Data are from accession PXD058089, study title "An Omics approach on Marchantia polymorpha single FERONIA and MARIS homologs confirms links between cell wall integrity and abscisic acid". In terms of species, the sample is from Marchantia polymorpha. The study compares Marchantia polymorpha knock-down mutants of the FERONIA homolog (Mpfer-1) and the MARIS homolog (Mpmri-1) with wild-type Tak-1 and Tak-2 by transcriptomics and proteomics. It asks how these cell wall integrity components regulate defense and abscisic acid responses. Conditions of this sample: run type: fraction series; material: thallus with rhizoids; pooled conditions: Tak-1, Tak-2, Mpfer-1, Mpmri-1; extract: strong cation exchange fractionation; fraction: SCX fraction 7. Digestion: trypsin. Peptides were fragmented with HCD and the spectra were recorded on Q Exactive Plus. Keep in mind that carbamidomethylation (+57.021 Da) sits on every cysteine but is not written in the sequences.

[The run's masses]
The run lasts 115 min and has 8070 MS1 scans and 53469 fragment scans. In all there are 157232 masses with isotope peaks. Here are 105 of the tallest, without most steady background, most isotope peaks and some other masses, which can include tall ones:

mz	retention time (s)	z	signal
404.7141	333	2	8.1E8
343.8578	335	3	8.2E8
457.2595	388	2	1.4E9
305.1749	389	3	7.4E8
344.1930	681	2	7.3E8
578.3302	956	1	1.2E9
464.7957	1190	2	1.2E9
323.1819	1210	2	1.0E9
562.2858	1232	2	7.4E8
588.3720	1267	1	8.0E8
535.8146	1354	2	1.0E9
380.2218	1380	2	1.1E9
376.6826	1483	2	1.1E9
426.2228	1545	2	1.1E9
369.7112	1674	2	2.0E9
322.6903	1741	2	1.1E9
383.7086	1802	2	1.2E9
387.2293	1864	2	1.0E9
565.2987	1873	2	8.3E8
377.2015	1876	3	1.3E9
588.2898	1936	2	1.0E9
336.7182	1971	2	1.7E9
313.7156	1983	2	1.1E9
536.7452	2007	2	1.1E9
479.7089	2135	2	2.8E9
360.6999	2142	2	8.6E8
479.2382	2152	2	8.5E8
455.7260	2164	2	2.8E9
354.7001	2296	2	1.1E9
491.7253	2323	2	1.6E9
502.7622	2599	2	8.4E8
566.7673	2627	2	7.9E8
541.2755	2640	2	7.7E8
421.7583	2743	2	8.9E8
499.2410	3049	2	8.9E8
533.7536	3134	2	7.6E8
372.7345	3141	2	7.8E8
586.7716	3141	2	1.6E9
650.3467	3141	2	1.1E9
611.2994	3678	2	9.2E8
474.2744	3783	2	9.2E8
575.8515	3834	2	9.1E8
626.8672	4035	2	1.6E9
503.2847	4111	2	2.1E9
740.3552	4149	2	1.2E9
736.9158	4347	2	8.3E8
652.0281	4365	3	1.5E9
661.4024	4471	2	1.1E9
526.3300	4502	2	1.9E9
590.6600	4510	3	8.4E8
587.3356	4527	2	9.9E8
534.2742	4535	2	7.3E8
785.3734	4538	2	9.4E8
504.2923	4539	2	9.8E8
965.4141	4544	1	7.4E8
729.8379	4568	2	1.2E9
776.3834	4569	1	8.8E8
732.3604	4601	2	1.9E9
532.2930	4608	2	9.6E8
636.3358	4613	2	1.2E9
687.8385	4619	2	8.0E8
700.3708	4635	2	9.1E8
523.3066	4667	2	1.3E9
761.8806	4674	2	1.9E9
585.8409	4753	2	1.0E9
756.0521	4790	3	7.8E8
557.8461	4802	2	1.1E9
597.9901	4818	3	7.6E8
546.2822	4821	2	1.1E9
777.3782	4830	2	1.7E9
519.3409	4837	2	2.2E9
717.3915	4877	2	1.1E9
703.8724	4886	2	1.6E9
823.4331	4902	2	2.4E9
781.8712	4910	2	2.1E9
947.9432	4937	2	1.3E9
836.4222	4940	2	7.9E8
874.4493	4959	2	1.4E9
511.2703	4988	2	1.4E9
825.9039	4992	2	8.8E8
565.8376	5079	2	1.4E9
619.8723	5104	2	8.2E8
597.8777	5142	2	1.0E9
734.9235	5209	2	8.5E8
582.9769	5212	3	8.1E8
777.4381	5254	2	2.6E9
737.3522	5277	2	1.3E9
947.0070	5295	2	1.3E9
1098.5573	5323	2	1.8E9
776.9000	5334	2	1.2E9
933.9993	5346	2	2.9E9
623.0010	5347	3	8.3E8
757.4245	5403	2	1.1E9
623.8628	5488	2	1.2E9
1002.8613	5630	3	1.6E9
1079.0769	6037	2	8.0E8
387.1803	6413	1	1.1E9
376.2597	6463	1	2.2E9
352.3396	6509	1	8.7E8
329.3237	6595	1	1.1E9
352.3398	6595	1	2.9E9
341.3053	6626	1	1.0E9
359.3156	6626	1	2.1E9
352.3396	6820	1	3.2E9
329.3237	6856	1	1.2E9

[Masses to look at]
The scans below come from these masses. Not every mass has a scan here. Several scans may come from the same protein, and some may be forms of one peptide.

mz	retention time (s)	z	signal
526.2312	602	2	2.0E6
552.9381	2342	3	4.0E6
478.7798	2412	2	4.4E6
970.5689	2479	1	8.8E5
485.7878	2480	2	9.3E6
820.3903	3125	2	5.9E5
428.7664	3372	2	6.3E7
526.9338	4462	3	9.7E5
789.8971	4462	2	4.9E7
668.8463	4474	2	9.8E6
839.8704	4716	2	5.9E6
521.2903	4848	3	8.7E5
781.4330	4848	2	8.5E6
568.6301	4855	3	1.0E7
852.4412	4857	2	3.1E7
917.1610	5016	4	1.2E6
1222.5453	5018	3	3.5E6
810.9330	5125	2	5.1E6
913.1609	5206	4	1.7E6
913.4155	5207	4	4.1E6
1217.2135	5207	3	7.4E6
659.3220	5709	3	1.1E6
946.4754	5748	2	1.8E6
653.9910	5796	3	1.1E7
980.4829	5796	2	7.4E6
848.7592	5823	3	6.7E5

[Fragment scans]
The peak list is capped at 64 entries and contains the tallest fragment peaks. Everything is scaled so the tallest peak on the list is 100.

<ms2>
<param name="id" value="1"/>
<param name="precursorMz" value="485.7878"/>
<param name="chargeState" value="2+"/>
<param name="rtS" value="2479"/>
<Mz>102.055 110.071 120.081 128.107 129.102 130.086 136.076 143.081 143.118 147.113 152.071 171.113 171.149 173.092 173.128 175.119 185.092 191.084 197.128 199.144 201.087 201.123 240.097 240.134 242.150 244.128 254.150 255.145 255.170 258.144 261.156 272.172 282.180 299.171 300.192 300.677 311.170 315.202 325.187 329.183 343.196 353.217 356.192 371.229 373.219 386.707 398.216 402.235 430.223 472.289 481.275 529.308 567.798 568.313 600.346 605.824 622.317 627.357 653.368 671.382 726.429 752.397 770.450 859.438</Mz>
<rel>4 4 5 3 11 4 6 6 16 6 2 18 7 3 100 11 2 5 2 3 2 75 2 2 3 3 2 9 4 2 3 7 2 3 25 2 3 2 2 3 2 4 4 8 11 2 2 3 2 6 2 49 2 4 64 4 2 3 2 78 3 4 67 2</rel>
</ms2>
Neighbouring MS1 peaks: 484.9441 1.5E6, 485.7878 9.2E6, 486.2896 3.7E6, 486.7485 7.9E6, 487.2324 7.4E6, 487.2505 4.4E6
Ions assigned: y1 +R (175.119), y2 +P (272.172), y3 +T (373.219), y4 +V (472.289), y5 +G (529.308), y6 +A (600.346), y6(2+) (300.677), y7 +A (671.382), y8 +V (770.450), b2 +SI (201.123), b3 +V (300.192), b4 +A (371.229), y2-17 (255.145), y3-17 (356.192), y7-18 (653.368), b3-18 (282.180), b4-18 (353.217), b6-18 (481.275), a2 (173.128), int AA (143.081), int VA-28 (143.118), int VA (171.113), int GVT-18 (240.134), int VAA (242.150), int GVT (258.144), int VAAG (299.171), int AGVT (329.183)
Best match: SIVAAGVTPR [firm, 99%]
Protein: a variant or close relative of Peptidase A1 domain-containing protein (Mp_5g16430, A0AAF6BIZ1)

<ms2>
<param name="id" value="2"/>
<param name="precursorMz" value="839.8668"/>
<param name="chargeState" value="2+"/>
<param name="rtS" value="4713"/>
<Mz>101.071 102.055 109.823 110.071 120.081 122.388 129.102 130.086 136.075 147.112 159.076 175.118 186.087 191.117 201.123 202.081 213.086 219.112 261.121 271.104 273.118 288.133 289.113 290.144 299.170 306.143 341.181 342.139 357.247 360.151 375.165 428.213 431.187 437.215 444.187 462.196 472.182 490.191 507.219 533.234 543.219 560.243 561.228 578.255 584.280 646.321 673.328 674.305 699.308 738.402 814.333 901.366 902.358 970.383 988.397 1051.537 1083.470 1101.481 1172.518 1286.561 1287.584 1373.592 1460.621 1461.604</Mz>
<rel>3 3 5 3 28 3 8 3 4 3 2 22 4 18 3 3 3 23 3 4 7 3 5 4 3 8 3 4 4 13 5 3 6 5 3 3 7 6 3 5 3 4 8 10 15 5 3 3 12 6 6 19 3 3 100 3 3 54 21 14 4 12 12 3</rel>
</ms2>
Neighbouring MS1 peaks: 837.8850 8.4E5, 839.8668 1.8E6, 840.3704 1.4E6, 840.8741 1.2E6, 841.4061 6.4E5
Ions assigned: y1 +R (175.118), y2 +D (290.144), y3 +F (437.215), y4 +F (584.280), y5 +D (699.308), y6 +D (814.333), y7 +S (901.366), y8 +S (988.397), y9 +I (1101.481), y10 +A (1172.518), y11 +N (1286.561), y12 +S (1373.592), y13 +S (1460.621), b2 +FA (219.112), b3 +S (306.143), b5 +SN (507.219), b6 +A (578.255), y2-17 (273.118), y8-18 (970.383), y9-18 (1083.470), b3-18 (288.133), b4-18 (375.165), b5-17 (490.191), b6-18 (560.243), b6-17 (561.228), b7-18 (673.328), a2 (191.117), int AS (159.076), int NA (186.087), int IS (201.123), int SN (202.081), int SSN-18 (271.104), int SSN (289.113), int NAI (299.170), int ASSN (360.151), Imm-F (120.081)
Best match: FASSNAISSDDFFDR [good, 90%]
Protein: Arf-GAP domain-containing protein (AXG93_2515s1440, A0A176W7T4)

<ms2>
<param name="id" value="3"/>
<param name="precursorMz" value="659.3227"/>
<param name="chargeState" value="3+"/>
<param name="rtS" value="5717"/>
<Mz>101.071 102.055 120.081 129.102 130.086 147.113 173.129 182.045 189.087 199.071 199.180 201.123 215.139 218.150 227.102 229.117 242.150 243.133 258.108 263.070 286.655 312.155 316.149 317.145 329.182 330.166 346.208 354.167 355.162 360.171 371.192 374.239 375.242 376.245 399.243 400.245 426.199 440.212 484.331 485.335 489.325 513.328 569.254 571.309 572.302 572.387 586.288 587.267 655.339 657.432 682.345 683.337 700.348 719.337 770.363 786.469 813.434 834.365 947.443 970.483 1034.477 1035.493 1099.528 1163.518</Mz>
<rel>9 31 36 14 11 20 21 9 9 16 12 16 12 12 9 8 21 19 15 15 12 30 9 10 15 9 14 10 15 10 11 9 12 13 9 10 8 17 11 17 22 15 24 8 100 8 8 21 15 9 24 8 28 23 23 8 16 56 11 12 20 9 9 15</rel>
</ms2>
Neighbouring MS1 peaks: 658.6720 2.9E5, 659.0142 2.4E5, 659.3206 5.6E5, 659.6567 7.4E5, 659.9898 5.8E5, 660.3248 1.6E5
Ions assigned: y1 +K (147.113), y2 +A (218.150), y3 +Q (346.208), y5 +PE (572.302), y5(2+) (286.655), y6 +M[+15.9949] (719.337), y6(2+) (360.171), y7 +D (834.365), y8 +L (947.443), y9 +S (1034.477), y10 +E (1163.518), b3 +ESL (330.166), b5 +QE (587.267), b6 +L (700.348), b7 +I (813.434), y1-18 (129.102), y1-17 (130.086), y2-17 (201.123), y3-17 (329.182), y6-64 (655.339), y7-64 (770.363), y9-64 (970.483), y10-64 (1099.528), b2-18 (199.071), b3-18 (312.155), b4-18 (440.212), b5-18 (569.254), b6-18 (682.345), a1 (102.055), a2 (189.087), int EL-28 (215.139), int PE (227.102), int LD (229.117), int LQ (242.150), int EL (243.133), int QE (258.108), int DM[+15.9949] (263.070), int SLD (316.149), int PEQ (355.162), int LQE (371.192), int PEQA (426.199), Imm-Q (101.071)
Best match: ESLQELIESLDM[+15.9949]PEQAK [firm, 99%]
Protein: Adenylosuccinate lyase (AXG93_2752s1670, A0A176VV32)

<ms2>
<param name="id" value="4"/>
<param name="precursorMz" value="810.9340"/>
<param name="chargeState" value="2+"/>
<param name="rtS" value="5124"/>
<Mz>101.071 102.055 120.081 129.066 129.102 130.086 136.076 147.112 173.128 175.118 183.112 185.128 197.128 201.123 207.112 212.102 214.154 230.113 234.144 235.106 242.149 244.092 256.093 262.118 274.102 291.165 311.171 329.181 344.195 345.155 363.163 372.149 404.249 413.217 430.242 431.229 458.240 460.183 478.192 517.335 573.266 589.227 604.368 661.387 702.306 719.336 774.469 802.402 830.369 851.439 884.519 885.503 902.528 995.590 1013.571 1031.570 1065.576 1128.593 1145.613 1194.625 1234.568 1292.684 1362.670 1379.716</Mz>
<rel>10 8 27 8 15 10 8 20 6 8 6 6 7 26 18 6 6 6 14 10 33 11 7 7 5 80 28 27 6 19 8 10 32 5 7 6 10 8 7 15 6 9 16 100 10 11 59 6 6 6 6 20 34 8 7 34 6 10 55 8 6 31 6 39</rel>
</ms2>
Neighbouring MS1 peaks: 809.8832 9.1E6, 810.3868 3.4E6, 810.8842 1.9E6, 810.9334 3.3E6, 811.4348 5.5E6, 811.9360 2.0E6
Ions assigned: y1 +K (147.112), y2 +S (234.144), y3 +G (291.165), y4 +I (404.249), y5 +L (517.335), y6 +S (604.368), y7 +G (661.387), y8 +I (774.469), y9 +Q (902.528), y10 +E (1031.570), y11 +N (1145.613), y12 +F (1292.684), y13 +S (1379.716), b2 +GA (129.066), b3 +I (242.149), b4 +S (329.181), b7 +FNE (719.336), y1-18 (129.102), y1-17 (130.086), y9-18 (884.519), y9-17 (885.503), y11-17 (1128.593), b4-18 (311.171), b5-18 (458.240), b6-17 (573.266), b7-17 (702.306), b8-17 (830.369), a2 (101.071), a3 (214.154), int IS-28 (173.128), int IS-18 (183.112), int AI (185.128), int IS (201.123), int SF-28 (207.112), int SF (235.106), int NE (244.092), int FN (262.118), int NEQ (372.149), int SFNE (478.192), Imm-E (102.055), Imm-F (120.081)
Best match: GAISFNEQIGSLIGSK [firm, 99%]
Protein: Peptidase A1 domain-containing protein (Mp_5g16430, A0AAF6BIZ1)

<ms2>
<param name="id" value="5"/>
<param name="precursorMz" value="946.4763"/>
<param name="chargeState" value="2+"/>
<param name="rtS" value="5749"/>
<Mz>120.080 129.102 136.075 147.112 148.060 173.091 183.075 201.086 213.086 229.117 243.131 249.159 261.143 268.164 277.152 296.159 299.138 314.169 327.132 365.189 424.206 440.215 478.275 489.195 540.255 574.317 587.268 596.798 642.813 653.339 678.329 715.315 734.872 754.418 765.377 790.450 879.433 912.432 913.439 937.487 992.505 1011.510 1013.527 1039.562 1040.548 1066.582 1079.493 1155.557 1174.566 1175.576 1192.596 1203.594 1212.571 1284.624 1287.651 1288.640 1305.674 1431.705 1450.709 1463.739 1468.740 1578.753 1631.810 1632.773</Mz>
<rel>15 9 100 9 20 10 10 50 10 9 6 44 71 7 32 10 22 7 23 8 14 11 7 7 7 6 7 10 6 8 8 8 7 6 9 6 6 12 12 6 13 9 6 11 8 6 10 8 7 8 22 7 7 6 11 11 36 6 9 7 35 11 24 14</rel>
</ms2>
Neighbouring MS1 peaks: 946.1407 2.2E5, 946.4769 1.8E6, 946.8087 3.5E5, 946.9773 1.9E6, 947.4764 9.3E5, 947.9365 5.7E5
Ions assigned: y1 +E (148.060), y2 +I (261.143), y3 +Y (424.206), y4 +Y (587.268), y13 (1463.739), b2 +EA (201.086), b3 +I (314.169), b8 (715.315), b11(2+) +LNH (540.255), b12 +L (1192.596), b12(2+) (596.798), b13 +L (1305.674), b13(2+) (653.339), b14 +Y (1468.740), b14(2+) (734.872), b15 +Y (1631.810), y2-18 (243.131), b2-18 (183.075), b3-18 (296.159), b12-18 (1174.566), b12-17 (1175.576), b13-18 (1287.651), b13-17 (1288.640), b14-18 (1450.709), a2 (173.091), int ID (229.117), int LY-28 (249.159), int LY (277.152), int YY-28 (299.138), int YY (327.132), int LNH (365.189), int LYY (440.215), int LNHL (478.275), Imm-Y (136.075)
Best match: EAIDSGAALNHLLYYIE [firm, 99%]
Protein: Glycosyl transferase family 3 domain-containing protein (AXG93_4773s1320, A0A176WJE7)

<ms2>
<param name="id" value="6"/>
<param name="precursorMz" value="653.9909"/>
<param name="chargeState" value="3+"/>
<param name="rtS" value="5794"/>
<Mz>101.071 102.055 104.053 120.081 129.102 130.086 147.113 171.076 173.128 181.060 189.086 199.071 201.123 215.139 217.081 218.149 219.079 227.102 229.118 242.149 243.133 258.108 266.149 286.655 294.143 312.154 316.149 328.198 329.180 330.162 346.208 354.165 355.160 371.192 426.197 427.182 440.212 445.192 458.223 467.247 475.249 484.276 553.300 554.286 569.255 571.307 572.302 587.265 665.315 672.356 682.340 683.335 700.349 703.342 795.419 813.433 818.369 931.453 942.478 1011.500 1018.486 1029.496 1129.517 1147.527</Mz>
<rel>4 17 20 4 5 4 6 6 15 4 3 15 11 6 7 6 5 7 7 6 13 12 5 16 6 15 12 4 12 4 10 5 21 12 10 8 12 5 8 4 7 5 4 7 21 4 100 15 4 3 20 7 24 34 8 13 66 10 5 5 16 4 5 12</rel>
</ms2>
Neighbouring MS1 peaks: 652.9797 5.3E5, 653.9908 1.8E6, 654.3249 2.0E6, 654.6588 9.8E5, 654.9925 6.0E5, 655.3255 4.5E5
Relative to scan 3, this peptide measures about 16.00 Da lighter. The peaks in common include that scan's b5, b6, b7, y1, y2, y3, y5 and y5(2+). Shifted by that mass: that scan's y6 to 703.342, y7 to 818.369, y8 to 931.453, y9 to 1018.486, y10 to 1147.527.
Ions assigned: y1 +K (147.113), y2 +A (218.149), y3 +Q (346.208), y4 +E (475.249), y5 +P (572.302), y5(2+) (286.655), y6 +M (703.342), y7 +D (818.369), y8 +L (931.453), y9 +S (1018.486), y10 +E (1147.527), b2 +ES (217.081), b3 +L (330.162), b4 +Q (458.223), b5 +E (587.265), b6 +L (700.349), b7 +I (813.433), b8 +E (942.478), y1-18 (129.102), y1-17 (130.086), y2-17 (201.123), y3-18 (328.198), y3-17 (329.180), y5-18 (554.286), y10-18 (1129.517), b2-18 (199.071), b3-18 (312.154), b4-18 (440.212), b5-18 (569.255), b6-18 (682.340), b7-18 (795.419), b9-18 (1011.500), a1 (102.055), a2 (189.086), a6 (672.356), int EL-28 (215.139), int PE (227.102), int LD (229.118), int LQ (242.149), int EL (243.133), int QE (258.108), int SLD (316.149), int PEQ (355.160), int LQE (371.192), int PEQA (426.197), int ESLD (445.192), int LQEL (484.276), Imm-Q (101.071), Imm-M (104.053)
Best match: ESLQELIESLDMPEQAK [firm, 99%]
Protein: Adenylosuccinate lyase (AXG93_2752s1670, A0A176VV32)

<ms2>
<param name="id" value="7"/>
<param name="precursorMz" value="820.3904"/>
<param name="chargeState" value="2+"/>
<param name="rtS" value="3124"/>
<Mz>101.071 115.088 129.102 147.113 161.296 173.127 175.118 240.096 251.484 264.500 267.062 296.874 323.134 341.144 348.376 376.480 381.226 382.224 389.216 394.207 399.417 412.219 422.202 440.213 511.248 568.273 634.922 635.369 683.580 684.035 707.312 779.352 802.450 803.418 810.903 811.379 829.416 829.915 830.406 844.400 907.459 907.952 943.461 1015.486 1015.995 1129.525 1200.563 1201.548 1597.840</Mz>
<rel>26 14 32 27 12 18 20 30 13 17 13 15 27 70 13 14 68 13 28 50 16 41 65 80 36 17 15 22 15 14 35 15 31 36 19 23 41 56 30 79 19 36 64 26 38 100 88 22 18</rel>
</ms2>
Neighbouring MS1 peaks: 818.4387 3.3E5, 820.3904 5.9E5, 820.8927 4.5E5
Ions assigned: y1 +K (147.113), y3 +PH (381.226), y8 (844.400), y9 +V (943.461), y11 +GE (1129.525), y12 +A (1200.563), b2 +[-17.0265]-QQ (240.096), b3 +T (341.144), b4 +V (440.213), b5 +A (511.248), b6 +G (568.273), y1-18 (129.102), b3-18 (323.134), b4-18 (422.202), b8-17 (779.352), a4 (412.219), parent-18(2+) (811.379), Imm-Q (101.071)
Best match: [-17.0265]-QQTVAGEVGSSTMPHK [firm, 99%]
Protein: Adenylosuccinate lyase (AXG93_2752s1670, A0A176VV32)

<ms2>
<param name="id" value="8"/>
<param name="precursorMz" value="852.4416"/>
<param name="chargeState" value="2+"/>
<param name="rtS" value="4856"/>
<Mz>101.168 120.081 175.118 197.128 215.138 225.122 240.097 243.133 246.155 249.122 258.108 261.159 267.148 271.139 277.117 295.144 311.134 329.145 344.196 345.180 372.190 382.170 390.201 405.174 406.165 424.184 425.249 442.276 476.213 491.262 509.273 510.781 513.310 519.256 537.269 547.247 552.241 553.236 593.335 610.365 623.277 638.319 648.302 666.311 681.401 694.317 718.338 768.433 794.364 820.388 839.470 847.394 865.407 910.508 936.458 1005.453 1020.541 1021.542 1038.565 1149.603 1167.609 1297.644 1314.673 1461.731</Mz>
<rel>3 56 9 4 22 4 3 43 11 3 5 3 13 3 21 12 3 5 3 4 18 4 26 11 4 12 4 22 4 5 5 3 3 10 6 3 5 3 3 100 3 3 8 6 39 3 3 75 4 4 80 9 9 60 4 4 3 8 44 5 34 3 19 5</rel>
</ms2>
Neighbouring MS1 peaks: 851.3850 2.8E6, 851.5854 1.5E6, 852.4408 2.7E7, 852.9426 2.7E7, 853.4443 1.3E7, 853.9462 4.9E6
Ions assigned: y1 +R (175.118), y2 +A (246.155), y4 +PV (442.276), y5 +A (513.310), y6 +P (610.365), y7 +A (681.401), y8 +S (768.433), y9 +A (839.470), y10 +A (910.508), y11 +Q (1038.565), y12 +E (1167.609), y13 +F (1314.673), y14 +F (1461.731), b2 +EL (243.133), b3 +F (390.201), b4 +F (537.269), b5 +E (666.311), b6 +Q (794.364), b7 +A (865.407), y4-17 (425.249), y6-17 (593.335), y11-17 (1021.542), y11-18(2+) (510.781), y12-18 (1149.603), y13-17 (1297.644), b2-18 (225.122), b3-18 (372.190), b4-18 (519.256), b5-18 (648.302), b7-18 (847.394), a2 (215.138), a4 (509.273), a5 (638.319), int PV (197.128), int EQ-18 (240.097), int FE-28 (249.122), int EQ (258.108), int LF (261.159), int FF-28 (267.148), int QAA (271.139), int FE (277.117), int FF (295.144), int EQA-18 (311.134), int EQA (329.145), int FEQ (405.174), int FFE (424.184), int FEQA (476.213), int FFEQ (552.241), Imm-F (120.081)
Best match: ELFFEQAASAPAPVAR [firm, 99%]
Protein: Arf-GAP domain-containing protein (AXG93_2515s1440, A0A176W7T4)

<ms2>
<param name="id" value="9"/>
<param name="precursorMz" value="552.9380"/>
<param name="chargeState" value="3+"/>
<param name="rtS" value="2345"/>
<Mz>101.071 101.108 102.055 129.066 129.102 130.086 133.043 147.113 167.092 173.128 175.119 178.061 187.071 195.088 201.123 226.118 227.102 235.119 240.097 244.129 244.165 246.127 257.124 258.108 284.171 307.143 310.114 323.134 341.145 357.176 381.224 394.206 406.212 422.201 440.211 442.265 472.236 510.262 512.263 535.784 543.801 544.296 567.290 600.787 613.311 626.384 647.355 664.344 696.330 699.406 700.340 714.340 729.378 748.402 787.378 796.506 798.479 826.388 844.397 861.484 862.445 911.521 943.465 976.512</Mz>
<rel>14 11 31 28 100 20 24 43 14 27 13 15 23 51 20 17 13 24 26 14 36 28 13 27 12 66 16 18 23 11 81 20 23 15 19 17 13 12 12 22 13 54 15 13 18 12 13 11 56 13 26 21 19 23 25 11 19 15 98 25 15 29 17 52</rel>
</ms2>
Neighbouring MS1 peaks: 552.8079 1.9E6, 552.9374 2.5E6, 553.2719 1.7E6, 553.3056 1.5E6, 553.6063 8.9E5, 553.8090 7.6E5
Against scan 7, the neutral mass is about 17.03 Da heavier. Recurring here: that scan's y1, y3, y8 and y9. Shifted by that mass: scan 7's b2 to 257.124.
Ions assigned: y1 +K (147.113), y2 +H (284.171), y3 +P (381.224), y4 +M (512.263), y5 +T (613.311), y6 +S (700.340), y7 +S (787.378), y8 +G (844.397), y9 +V (943.465), y9(2+) (472.236), y12(2+) +AGE (600.787), b2 +QQ (257.124), b7 (714.340), y1-18 (129.102), y1-17 (130.086), y8-18 (826.388), b2-17 (240.097), b3-17 (341.145), b4-17 (440.211), b5-18 (510.262), b6-18 (567.290), b7-18 (696.330), a1 (101.071), int AGE (258.108), int VAGE (357.176), Imm-K (101.108), Imm-E (102.055)
Best match: QQTVAGEVGSSTMPHK [firm, 99%]
Protein: Adenylosuccinate lyase (AXG93_2752s1670, A0A176VV32)
Probable second peptide in the scan: KDLTQIVCK, charge 2, m/z 552.81; its peaks: b2 (244.129), y2 (307.143), y3 (406.212), y5 (647.355), b6 (699.406), y6 (748.402), y7 (861.484), y8 (976.512)

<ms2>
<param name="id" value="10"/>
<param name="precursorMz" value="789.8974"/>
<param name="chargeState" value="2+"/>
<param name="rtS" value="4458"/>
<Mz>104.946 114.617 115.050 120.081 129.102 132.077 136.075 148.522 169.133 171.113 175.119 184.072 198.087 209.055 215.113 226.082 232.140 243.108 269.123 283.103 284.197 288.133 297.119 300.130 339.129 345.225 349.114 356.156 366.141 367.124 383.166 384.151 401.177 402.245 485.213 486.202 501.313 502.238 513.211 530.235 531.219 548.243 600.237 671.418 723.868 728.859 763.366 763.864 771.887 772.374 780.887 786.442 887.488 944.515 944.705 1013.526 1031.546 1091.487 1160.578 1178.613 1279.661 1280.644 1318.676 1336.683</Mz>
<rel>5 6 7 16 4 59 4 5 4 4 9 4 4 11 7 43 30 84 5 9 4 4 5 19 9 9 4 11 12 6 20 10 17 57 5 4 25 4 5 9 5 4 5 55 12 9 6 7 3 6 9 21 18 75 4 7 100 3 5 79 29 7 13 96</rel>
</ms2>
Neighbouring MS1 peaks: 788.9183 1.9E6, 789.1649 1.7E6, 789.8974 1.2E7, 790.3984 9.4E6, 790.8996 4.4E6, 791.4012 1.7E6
Ions assigned: y1 +R (175.119), y2 +G (232.140), y3 +L (345.225), y4 +G (402.245), y5 +V (501.313), y7 +GL (671.418), y8 +D (786.442), y9 +T (887.488), y10 +G (944.515), y11 +S (1031.546), y12 +F (1178.613), y13 +T (1279.661), y14 +G (1336.683), b2 +NQ (243.108), b3 +G (300.130), b4 +T (401.177), b5 +F (548.243), y11-18 (1013.526), y14-18 (1318.676), y15-18(2+) (723.868), b2-17 (226.082), b3-17 (283.103), b4-18 (383.166), b4-17 (384.151), b5-18 (530.235), b5-17 (531.219), a2 (215.113), parent-18(2+) (780.887), int GL (171.113), Imm-F (120.081)
Best match: NQGTFSGTDGLVGLGR [firm, 99%]
Protein: Peptidase A1 domain-containing protein (Mp_5g16430, A0AAF6BIZ1)

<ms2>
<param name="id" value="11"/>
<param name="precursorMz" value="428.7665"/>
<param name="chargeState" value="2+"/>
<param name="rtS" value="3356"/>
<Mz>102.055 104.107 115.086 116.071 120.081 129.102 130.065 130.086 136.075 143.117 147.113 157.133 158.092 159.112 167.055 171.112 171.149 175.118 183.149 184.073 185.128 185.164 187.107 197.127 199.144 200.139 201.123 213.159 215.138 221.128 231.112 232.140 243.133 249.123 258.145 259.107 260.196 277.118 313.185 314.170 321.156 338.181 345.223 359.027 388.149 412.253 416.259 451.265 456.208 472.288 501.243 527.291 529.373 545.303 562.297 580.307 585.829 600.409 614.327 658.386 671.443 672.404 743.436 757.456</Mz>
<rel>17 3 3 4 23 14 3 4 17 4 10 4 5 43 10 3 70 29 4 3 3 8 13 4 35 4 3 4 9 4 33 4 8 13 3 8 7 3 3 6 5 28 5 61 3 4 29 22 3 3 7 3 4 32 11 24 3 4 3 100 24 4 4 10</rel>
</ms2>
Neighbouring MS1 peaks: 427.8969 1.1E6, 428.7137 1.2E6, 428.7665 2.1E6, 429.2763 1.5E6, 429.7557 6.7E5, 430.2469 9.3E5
Ions assigned: y1 +R (175.118), y2 +G (232.140), y3 +L (345.223), y4 +A (416.259), y5 +E (545.303), y6 +L (658.386), y7 +V (757.456), b2 +VV (199.144), y1-17 (158.092), y5-18 (527.291), a2 (171.149), int LEA (314.170), Imm-E (102.055)
Best match: VVLEALGR [firm, 99%]
Protein: Glycosyl transferase family 3 domain-containing protein (AXG93_4773s1320, A0A176WJE7)
Probable second peptide in the scan: SVAAIGVLK, charge 2, m/z 429.28; its peaks: y1 (147.113), b2 (187.107), b3 (258.145), y2 (260.196), y5 (529.373), y6 (600.409), y7 (671.443)

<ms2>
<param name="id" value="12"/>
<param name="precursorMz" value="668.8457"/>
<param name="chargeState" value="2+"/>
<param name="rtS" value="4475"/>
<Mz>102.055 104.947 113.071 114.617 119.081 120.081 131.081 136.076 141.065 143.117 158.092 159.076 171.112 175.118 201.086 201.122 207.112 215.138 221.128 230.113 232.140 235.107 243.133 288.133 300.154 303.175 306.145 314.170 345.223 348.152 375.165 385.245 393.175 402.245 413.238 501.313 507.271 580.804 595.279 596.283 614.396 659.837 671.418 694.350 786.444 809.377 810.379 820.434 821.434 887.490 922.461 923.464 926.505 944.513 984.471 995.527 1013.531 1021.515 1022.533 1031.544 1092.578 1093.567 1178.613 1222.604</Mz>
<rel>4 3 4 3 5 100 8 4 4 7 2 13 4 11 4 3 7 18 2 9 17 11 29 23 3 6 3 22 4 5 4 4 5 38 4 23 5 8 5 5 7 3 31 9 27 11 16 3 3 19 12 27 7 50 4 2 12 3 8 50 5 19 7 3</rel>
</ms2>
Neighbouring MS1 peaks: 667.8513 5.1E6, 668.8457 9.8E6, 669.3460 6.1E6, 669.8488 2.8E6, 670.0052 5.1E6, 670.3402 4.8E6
Against scan 10, this peptide measures about 242.10 Da lighter. The peaks in common include that scan's y4, y5, y7, y8, y9, y10, y11 and y12. Shifted by that mass: scan 10's b4 to 159.076 (b2 here), b5 to 306.145 (b3 here).
Ions assigned: y1 +R (175.118), y2 +G (232.140), y3 +L (345.223), y4 +G (402.245), y5 +V (501.313), y6 +L (614.396), y7 +G (671.418), y8 +D (786.444), y9 +T (887.490), y10 +G (944.513), y11 +S (1031.544), y12 +F (1178.613), b2 +GT (159.076), b3 +F (306.145), b4 +S (393.175), y1-17 (158.092), y10-18 (926.505), y11-18 (1013.531), y11-18(2+) (507.271), y12-18(2+) (580.804), b2-18 (141.065), b3-18 (288.133), b4-18 (375.165), a2 (131.081), parent-18(2+) (659.837), int GL-28 (143.117), int GL (171.112), int FS-28 (207.112), int FS (235.107), Imm-F (120.081)
Best match: GTFSGTDGLVGLGR [firm, 99%]
Protein: Peptidase A1 domain-containing protein (Mp_5g16430, A0AAF6BIZ1)

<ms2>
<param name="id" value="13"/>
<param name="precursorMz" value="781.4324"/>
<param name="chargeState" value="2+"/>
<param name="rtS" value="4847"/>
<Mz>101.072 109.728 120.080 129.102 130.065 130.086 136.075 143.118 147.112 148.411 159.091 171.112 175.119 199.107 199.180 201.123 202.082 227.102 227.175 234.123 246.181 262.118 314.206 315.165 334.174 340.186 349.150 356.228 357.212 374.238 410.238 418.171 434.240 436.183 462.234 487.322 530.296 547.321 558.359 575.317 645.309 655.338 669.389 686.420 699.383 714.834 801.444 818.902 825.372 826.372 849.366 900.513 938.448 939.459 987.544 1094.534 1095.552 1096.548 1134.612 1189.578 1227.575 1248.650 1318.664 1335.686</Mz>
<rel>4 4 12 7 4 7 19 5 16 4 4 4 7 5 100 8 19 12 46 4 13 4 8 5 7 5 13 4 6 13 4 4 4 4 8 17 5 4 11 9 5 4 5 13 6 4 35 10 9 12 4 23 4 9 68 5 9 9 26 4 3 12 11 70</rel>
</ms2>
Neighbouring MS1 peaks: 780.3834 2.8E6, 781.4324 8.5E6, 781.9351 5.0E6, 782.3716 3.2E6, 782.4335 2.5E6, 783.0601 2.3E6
Ions assigned: y1 +K (147.112), y2 +V (246.181), y3 +Q (374.238), y4 +L (487.322), y5 +A (558.359), y6 +Q (686.420), y7 +D (801.444), y8 +V (900.513), y9 +S (987.544), y10 +F (1134.612), y11 +N (1248.650), y12 +S (1335.686), b2 +II (227.175), b3 +S (314.206), b5 +NF (575.317), y1-18 (129.102), y1-17 (130.086), y3-18 (356.228), y3-17 (357.212), y6-17 (669.389), y12-17 (1318.664), b4-18 (410.238), a2 (199.180), a5 (547.321), int IS (201.123), int SN (202.082), int NF-28 (234.123), int NF (262.118), int ISN (315.165), int FSV (334.174), int SNF (349.150), int SNFS (436.183), int ISNF (462.234), Imm-Q (101.072), Imm-F (120.080)
Best match: IISNFSVDQALQVK [firm, 99%]
Protein: Adenylosuccinate lyase (AXG93_2752s1670, A0A176VV32)

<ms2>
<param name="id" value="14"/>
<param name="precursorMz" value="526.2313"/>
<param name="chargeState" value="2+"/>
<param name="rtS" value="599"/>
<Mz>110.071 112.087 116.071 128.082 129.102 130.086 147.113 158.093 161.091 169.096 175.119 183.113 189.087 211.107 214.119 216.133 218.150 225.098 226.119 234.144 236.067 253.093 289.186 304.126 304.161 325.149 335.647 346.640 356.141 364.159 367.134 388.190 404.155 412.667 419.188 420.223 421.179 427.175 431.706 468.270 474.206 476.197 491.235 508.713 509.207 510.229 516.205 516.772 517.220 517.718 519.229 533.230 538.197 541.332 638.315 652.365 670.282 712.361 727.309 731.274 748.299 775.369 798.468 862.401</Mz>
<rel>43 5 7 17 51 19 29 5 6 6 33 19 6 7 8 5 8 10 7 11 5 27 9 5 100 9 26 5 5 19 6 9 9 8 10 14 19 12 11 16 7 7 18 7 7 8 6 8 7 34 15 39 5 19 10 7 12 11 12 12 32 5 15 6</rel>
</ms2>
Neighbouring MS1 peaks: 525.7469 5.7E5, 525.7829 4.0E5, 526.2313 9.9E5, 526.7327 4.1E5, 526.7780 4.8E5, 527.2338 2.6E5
Ions assigned: y1 +R (175.119), y2 +E (304.161), y3 +D (419.188), y4 +N (533.230), y5 +H (670.282), y5(2+) (335.647), y6 +G (727.309), y6(2+) (364.159), y7(2+) +N (421.179), b2 +[-17.0265]-QV (211.107), b3 +N (325.149), b5 +GH (519.229), b7 +ND (748.299), y1-17 (158.093), y4-17 (516.205), y7-17(2+) (412.667), b7-17 (731.274), a2 (183.113), a5 (491.235), parent-18(2+) (517.220), parent-17(2+) (517.718), int VN (214.119), int HND (367.134), Imm-H (110.071), Imm-R-17 (112.087)
Best match: [-17.0265]-QVNGHNDER [firm, 99%]
Protein: Arf-GAP domain-containing protein (AXG93_2515s1440, A0A176W7T4)
Probable second peptide in the scan: STSHSFDAAK, charge 2, m/z 525.75; its peaks: y1 (147.113), b2 (189.087), y2 (218.150), y3 (289.186), y6 (638.315), y7 (775.369), y8 (862.401)

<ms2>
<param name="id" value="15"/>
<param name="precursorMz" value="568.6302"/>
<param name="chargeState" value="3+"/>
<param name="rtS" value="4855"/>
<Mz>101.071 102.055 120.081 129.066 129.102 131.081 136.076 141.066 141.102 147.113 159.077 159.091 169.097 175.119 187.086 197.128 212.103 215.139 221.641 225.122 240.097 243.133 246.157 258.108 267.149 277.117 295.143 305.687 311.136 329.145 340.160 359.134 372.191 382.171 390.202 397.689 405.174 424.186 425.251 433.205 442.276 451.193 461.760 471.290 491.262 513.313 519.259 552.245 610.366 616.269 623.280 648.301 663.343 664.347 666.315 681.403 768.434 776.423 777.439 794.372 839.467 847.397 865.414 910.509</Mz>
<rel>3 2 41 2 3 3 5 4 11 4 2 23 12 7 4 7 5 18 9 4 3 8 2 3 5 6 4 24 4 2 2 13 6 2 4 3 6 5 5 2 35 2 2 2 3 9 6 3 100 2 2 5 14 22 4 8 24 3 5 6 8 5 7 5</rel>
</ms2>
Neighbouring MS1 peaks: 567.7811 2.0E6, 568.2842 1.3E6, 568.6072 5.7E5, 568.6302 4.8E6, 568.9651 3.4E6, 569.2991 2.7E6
Same neutral mass as scan 8, at another charge and at about the same time. Shared peaks include scan 8's y2, y4, y5, y6, y7, y8, y9 and y10.
Ions assigned: y1 +R (175.119), y2 +A (246.157), y4 +PV (442.276), y4(2+) (221.641), y5 +A (513.313), y6 +P (610.366), y6(2+) (305.687), y7 +A (681.403), y8 +S (768.434), y9 +A (839.467), y10 +A (910.509), b2 +EL (243.133), b3 +F (390.202), b5 +FE (666.315), b6 +Q (794.372), b7 +A (865.414), y4-17 (425.251), b2-18 (225.122), b3-18 (372.191), b4-18 (519.259), b5-18 (648.301), b7-18 (847.397), a1 (102.055), a2 (215.139), int AS-28 (131.081), int AS-18 (141.066), int AP-28 (141.102), int AS (159.077), int AP (169.097), int PV (197.128), int EQ-18 (240.097), int EQ (258.108), int FF-28 (267.149), int FE (277.117), int FF (295.143), int EQA-18 (311.136), int EQA (329.145), int FEQ (405.174), int FFE (424.186), int FFEQ (552.245), Imm-Q (101.071), Imm-F (120.081)
Best match: ELFFEQAASAPAPVAR [firm, 99%]
Protein: Arf-GAP domain-containing protein (AXG93_2515s1440, A0A176W7T4)

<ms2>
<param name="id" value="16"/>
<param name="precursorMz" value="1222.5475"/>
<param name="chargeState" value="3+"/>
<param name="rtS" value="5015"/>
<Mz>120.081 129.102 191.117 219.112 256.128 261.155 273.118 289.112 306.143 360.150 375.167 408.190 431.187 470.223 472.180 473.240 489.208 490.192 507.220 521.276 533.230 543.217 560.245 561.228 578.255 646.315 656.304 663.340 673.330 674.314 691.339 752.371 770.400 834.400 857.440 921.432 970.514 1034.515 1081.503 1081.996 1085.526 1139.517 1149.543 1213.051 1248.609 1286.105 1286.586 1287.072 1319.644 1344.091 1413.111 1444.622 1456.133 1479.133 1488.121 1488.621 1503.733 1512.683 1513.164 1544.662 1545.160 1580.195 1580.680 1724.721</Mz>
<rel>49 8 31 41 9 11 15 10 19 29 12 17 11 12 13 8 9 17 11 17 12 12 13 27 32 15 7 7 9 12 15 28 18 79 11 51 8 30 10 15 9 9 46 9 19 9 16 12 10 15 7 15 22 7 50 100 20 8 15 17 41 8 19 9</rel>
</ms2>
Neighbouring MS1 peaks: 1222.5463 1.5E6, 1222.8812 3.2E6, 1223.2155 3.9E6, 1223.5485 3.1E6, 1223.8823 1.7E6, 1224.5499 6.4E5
Against scan 2, this peptide measures about 1986.90 Da heavier. Shared peaks include that scan's b2, b3, b5 and b6.
Ions assigned: y2 +NK (261.155), y3 +M[+15.9949] (408.190), y4 +L (521.276), y7 +PSE (834.400), y8 +S (921.432), y9 +L (1034.515), y10 +D (1149.543), y11 +V (1248.609), y12 +A (1319.644), y14 +PS (1503.733), y14(2+) (752.371), y21(2+) (1081.503), y27(2+) (1444.622), y30(2+) +AIS (1580.195), b2 +FA (219.112), b3 +S (306.143), b5 +SN (507.220), b6 +A (578.255), b7 +I (691.339), y1-18 (129.102), y7-64 (770.400), y9-64 (970.514), y28-18(2+) (1479.133), b4-18 (375.167), b5-18 (489.208), b5-17 (490.192), b6-18 (560.245), b6-17 (561.228), b7-18 (673.330), b7-17 (674.314), b29-18(2+) (1456.133), a2 (191.117), a7 (663.340), int PSA (256.128), int SNA (273.118), int SSN (289.112), int ASSN (360.150), int PSAVD (470.223), Imm-F (120.081), y21(2+) isotope (1081.996)
Best match: FASSNAISSDDFFDRDEGGGSPSAVDLSPSELM[+15.9949]NK [firm, 99%]
Protein: Arf-GAP domain-containing protein (AXG93_2515s1440, A0A176W7T4)

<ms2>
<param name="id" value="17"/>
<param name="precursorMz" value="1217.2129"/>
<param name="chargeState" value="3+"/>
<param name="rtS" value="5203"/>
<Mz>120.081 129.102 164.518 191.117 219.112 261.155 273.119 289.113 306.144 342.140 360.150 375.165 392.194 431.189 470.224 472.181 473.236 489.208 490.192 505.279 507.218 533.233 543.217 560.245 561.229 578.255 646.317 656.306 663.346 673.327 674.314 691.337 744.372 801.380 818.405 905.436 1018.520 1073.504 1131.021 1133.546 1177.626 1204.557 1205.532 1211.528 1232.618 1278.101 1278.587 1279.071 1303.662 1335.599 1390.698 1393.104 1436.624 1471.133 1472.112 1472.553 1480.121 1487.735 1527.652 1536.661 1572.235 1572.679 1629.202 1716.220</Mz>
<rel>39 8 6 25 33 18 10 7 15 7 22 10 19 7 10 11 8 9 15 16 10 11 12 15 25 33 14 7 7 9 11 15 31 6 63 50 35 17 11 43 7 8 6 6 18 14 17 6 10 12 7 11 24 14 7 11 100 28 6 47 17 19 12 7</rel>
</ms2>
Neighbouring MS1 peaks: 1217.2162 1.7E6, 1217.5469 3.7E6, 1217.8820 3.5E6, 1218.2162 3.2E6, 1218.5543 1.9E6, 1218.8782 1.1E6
Against scan 16, the neutral mass is about 16.00 Da lighter. Recurring here: scan 16's b2, b3, b5, b6, b7 and y2. Shifted by that mass: scan 16's y3 to 392.194, y4 to 505.279, y7 to 818.405, y8 to 905.436, y9 to 1018.520.
Ions assigned: y2 +NK (261.155), y3 +M (392.194), y4 +L (505.279), y7 +PSE (818.405), y8 +S (905.436), y9 +L (1018.520), y10 +D (1133.546), y11 +V (1232.618), y12 +A (1303.662), y14 +PS (1487.735), y14(2+) (744.372), y21(2+) (1073.504), y22(2+) +D (1131.021), y23(2+) +F (1204.557), y25(2+) +DF (1335.599), y26(2+) +D (1393.104), y27(2+) +S (1436.624), b2 +FA (219.112), b3 +S (306.144), b5 +SN (507.218), b6 +A (578.255), b7 +I (691.337), y1-18 (129.102), y7-17 (801.380), y28-18(2+) (1471.133), b4-18 (375.165), b5-18 (489.208), b5-17 (490.192), b6-18 (560.245), b6-17 (561.229), b7-18 (673.327), b7-17 (674.314), a2 (191.117), a7 (663.346), parent-17(3+) (1211.528), int SNA (273.119), int SSN (289.113), int ASSN (360.150), int PSAVD (470.224), Imm-F (120.081)
Best match: FASSNAISSDDFFDRDEGGGSPSAVDLSPSELMNK [firm, 99%]
Protein: Arf-GAP domain-containing protein (AXG93_2515s1440, A0A176W7T4)

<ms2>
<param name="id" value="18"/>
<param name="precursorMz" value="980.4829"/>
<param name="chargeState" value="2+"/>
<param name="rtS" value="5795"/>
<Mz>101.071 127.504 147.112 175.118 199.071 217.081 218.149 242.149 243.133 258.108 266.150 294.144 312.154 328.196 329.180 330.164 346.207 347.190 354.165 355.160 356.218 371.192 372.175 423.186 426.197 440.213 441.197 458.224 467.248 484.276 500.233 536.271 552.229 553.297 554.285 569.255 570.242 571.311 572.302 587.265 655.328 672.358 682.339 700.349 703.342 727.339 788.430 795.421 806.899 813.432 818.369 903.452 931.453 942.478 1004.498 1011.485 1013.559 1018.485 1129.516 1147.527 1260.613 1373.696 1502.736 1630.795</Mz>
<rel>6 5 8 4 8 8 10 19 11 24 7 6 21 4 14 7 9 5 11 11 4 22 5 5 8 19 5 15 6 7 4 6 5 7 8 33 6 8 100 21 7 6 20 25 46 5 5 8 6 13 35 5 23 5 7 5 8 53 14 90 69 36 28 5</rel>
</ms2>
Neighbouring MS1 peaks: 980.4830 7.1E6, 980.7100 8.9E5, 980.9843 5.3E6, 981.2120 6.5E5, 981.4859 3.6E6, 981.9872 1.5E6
The same neutral mass as scan 6, at another charge and at about the same time. Recurring here: scan 6's y2, y3, y5, y6, y7, y8, y9 and y10.
Ions assigned: y1 +K (147.112), y2 +A (218.149), y3 +Q (346.207), y5 +PE (572.302), y6 +M (703.342), y7 +D (818.369), y8 +L (931.453), y9 +S (1018.485), y10 +E (1147.527), y11 +I (1260.613), y12 +L (1373.696), y13 +E (1502.736), y14 +Q (1630.795), b2 +ES (217.081), b3 +L (330.164), b4 +Q (458.224), b5 +E (587.265), b6 +L (700.349), b7 +I (813.432), b8 +E (942.478), y3-18 (328.196), y3-17 (329.180), y10-18 (1129.516), y14-18(2+) (806.899), b2-18 (199.071), b3-18 (312.154), b4-18 (440.213), b4-17 (441.197), b5-18 (569.255), b5-17 (570.242), b6-18 (682.339), b7-18 (795.421), a6 (672.358), int LQ (242.149), int EL (243.133), int QE (258.108), int PEQ (355.160), int ELI (356.218), int LQE (371.192), int PEQA (426.197), int LQEL (484.276), Imm-Q (101.071)
Best match: ESLQELIESLDMPEQAK [firm, 99%]
Protein: Adenylosuccinate lyase (AXG93_2752s1670, A0A176VV32)

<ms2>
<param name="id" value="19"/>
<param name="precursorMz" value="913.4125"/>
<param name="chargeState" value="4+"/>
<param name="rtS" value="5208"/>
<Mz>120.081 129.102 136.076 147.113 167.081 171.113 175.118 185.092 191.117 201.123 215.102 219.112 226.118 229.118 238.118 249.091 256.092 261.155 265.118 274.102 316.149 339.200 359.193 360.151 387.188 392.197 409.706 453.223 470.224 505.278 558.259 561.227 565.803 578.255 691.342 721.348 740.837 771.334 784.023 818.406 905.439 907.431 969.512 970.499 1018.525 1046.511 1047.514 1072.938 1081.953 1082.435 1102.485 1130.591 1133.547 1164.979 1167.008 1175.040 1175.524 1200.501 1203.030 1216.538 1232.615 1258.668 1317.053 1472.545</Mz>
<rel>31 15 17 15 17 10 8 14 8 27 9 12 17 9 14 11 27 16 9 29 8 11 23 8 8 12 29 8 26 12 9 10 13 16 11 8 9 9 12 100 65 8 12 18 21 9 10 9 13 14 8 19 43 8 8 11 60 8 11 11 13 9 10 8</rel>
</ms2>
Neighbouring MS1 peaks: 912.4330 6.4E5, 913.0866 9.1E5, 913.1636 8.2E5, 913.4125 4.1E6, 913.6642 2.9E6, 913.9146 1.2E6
Ions assigned: y1 +K (147.113), y2 +N (261.155), y3 +M (392.197), y4 +L (505.278), y6 +SE (721.348), y7 +P (818.406), y7(2+) (409.706), y8 +S (905.439), y8(2+) (453.223), y9 +L (1018.525), y10 +D (1133.547), y11 +V (1232.615), b2 +FA (219.112), b6 (578.255), b7 +I (691.342), b21(2+) (1081.953), y1-18 (129.102), b6-17 (561.227), b21-18(2+) (1072.938), b23-18(2+) (1164.979), b24-18(2+) (1200.501), a2 (191.117), int SP-18 (167.081), int AV (171.113), int SP (185.092), int IS (201.123), int VD (215.102), int DL (229.118), int DLS (316.149), int AISS (359.193), int ASSN (360.151), int PSAVD (470.224), int PSELM (558.259), Imm-F (120.081)
Best match: FASSNAISSDDFFDRDEGGGSPSAVDLSPSELMNK via the M+1 peak [good, 90%]
Protein: Arf-GAP domain-containing protein (AXG93_2515s1440, A0A176W7T4)

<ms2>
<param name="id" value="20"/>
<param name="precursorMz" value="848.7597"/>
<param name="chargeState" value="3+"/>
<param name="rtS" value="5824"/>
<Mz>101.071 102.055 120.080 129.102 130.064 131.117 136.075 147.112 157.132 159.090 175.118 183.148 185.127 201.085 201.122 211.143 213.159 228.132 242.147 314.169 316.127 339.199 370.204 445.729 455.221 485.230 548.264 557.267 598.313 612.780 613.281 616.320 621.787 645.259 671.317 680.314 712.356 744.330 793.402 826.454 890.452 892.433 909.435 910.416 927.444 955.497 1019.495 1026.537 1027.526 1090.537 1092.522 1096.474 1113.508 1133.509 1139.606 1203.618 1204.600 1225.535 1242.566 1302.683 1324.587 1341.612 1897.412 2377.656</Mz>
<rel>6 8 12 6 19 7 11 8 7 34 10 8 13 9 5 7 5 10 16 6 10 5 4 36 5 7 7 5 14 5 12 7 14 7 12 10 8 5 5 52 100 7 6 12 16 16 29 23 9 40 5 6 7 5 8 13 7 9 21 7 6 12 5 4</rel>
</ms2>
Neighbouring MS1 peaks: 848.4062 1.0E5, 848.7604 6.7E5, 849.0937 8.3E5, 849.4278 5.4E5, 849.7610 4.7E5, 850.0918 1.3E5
Ions assigned: y1 +R (175.118), y5 (680.314), y6 +I (793.402), y7 +P (890.452), y7(2+) (445.729), y8 +E (1019.495), y9 +A (1090.537), y10 +L (1203.618), y11 +V (1302.683), b2 +LQ (242.147), b3 +Q (370.204), b4 +D (485.230), b5 +L (598.313), b6 +N (712.356), b8 +NT (927.444), b9 +W (1113.508), b10 +E (1242.566), b11 +V (1341.612), y5-64 (616.320), y7-64 (826.454), y8-64 (955.497), y9-64 (1026.537), b8-18 (909.435), b8-17 (910.416), b10-17 (1225.535), b11-17 (1324.587), int LA-28 (157.132), int PI-28 (183.148), int LA (185.127), int AE (201.085), int PI (211.143), int VL (213.159), int LN (228.132), int LAE (314.169), int WE (316.127), int PIQ (339.199), Imm-Q (101.071), Imm-E (102.055), Imm-W (159.090)
Best match: LQQDLNNTWEVLAEPIQM[+15.9949]VMR [tentative, 60%]; or LQQDLNNTWEVLAEPIQMVM[+15.9949]R [speculative, 35%]
Protein: Adenylosuccinate lyase (AXG93_2752s1670, A0A176VV32)

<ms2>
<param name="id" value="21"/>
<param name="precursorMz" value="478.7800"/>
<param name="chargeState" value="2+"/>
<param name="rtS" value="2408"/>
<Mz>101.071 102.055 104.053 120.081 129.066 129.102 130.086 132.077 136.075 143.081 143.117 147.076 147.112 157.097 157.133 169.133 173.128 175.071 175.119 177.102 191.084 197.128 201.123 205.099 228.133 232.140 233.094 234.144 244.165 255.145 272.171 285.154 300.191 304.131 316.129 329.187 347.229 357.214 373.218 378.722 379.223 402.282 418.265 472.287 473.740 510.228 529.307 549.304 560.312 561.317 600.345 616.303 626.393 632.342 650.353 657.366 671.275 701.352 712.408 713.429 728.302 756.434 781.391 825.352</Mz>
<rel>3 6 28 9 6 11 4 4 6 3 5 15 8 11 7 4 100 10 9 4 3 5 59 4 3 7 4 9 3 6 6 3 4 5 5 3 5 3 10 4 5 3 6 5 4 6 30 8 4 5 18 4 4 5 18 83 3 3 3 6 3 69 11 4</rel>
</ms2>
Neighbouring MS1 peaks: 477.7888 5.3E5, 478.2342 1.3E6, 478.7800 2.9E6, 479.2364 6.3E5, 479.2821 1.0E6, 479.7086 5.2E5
Ions assigned: y1 +R (175.119), y2 +P (272.171), y3 +T (373.218), y4 +V (472.287), y5 +G (529.307), y6 +A (600.345), y7 +G (657.366), y7(2+) (329.187), y8 +V (756.434), y8(2+) (378.722), b2 +SI (201.123), b3 +V (300.191), b4 +G (357.214), y2-17 (255.145), a2 (173.128), int GA-28 (101.071), int GA (129.066), int VG-28 (129.102), int VG (157.097), int VGA (228.133), int VGAG (285.154)
Best match: SIVGAGVTPR [firm, 99%]
Protein: Peptidase A1 domain-containing protein (Mp_5g16430, A0AAF6BIZ1)

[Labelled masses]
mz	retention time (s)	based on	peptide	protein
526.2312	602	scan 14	[-17.0265]-QVNGHNDER	Arf-GAP domain-containing protein (A0A176W7T4)
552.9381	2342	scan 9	QQTVAGEVGSSTMPHK	Adenylosuccinate lyase (A0A176VV32)
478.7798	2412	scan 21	SIVGAGVTPR	Peptidase A1 domain-containing protein (A0AAF6BIZ1)
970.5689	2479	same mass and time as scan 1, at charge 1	SIVAAGVTPR	a variant or close relative of Peptidase A1 domain-containing protein (A0AAF6BIZ1)
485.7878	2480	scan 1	SIVAAGVTPR	a variant or close relative of Peptidase A1 domain-containing protein (A0AAF6BIZ1)
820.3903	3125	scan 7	[-17.0265]-QQTVAGEVGSSTMPHK	Adenylosuccinate lyase (A0A176VV32)
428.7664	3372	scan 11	VVLEALGR	Glycosyl transferase family 3 domain-containing protein (A0A176WJE7)
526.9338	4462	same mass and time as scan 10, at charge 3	NQGTFSGTDGLVGLGR	Peptidase A1 domain-containing protein (A0AAF6BIZ1)
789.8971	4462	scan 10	NQGTFSGTDGLVGLGR	Peptidase A1 domain-containing protein (A0AAF6BIZ1)
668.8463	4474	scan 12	GTFSGTDGLVGLGR	Peptidase A1 domain-containing protein (A0AAF6BIZ1)
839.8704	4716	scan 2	FASSNAISSDDFFDR	Arf-GAP domain-containing protein (A0A176W7T4)
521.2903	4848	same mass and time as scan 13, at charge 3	IISNFSVDQALQVK	Adenylosuccinate lyase (A0A176VV32)
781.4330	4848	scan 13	IISNFSVDQALQVK	Adenylosuccinate lyase (A0A176VV32)
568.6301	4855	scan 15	ELFFEQAASAPAPVAR	Arf-GAP domain-containing protein (A0A176W7T4)
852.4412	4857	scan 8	ELFFEQAASAPAPVAR	Arf-GAP domain-containing protein (A0A176W7T4)
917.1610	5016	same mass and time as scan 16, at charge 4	FASSNAISSDDFFDRDEGGGSPSAVDLSPSELM[+15.9949]NK	Arf-GAP domain-containing protein (A0A176W7T4)
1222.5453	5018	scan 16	FASSNAISSDDFFDRDEGGGSPSAVDLSPSELM[+15.9949]NK	Arf-GAP domain-containing protein (A0A176W7T4)
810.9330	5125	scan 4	GAISFNEQIGSLIGSK	Peptidase A1 domain-containing protein (A0AAF6BIZ1)
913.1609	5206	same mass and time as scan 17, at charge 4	FASSNAISSDDFFDRDEGGGSPSAVDLSPSELMNK	Arf-GAP domain-containing protein (A0A176W7T4)
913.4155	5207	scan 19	FASSNAISSDDFFDRDEGGGSPSAVDLSPSELMNK via the M+1 peak	Arf-GAP domain-containing protein (A0A176W7T4)
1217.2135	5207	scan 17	FASSNAISSDDFFDRDEGGGSPSAVDLSPSELMNK	Arf-GAP domain-containing protein (A0A176W7T4)
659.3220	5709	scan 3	ESLQELIESLDM[+15.9949]PEQAK	Adenylosuccinate lyase (A0A176VV32)
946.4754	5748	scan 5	EAIDSGAALNHLLYYIE	Glycosyl transferase family 3 domain-containing protein (A0A176WJE7)
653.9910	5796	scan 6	ESLQELIESLDMPEQAK	Adenylosuccinate lyase (A0A176VV32)
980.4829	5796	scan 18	ESLQELIESLDMPEQAK	Adenylosuccinate lyase (A0A176VV32)
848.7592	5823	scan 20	LQQDLNNTWEVLAEPIQM[+15.9949]VMR (site uncertain)	Adenylosuccinate lyase (A0A176VV32)

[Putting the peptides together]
- Scans 1, 4, 10, 12 and 21: 5 peptides of Peptidase A1 domain-containing protein (Mp_5g16430, A0AAF6BIZ1) or of its close relatives.
- Scans 2, 8, 14, 15, 16, 17 and 19: 4 peptides of Arf-GAP domain-containing protein (AXG93_2515s1440, A0A176W7T4). These scans cover residues 169-177, 183-198 and 359-393 of its 452 residues.
- Scans 3, 6, 7, 9, 13, 18 and 20: 4 peptides of Adenylosuccinate lyase (AXG93_2752s1670, A0A176VV32). These scans cover residues 165-178, 381-396, 469-489 and 512-528 of its 551 residues.
- Scans 5 and 11: 2 peptides of Glycosyl transferase family 3 domain-containing protein (AXG93_4773s1320, A0A176WJE7). These scans cover residues 119-126 and 599-615 of its 621 residues.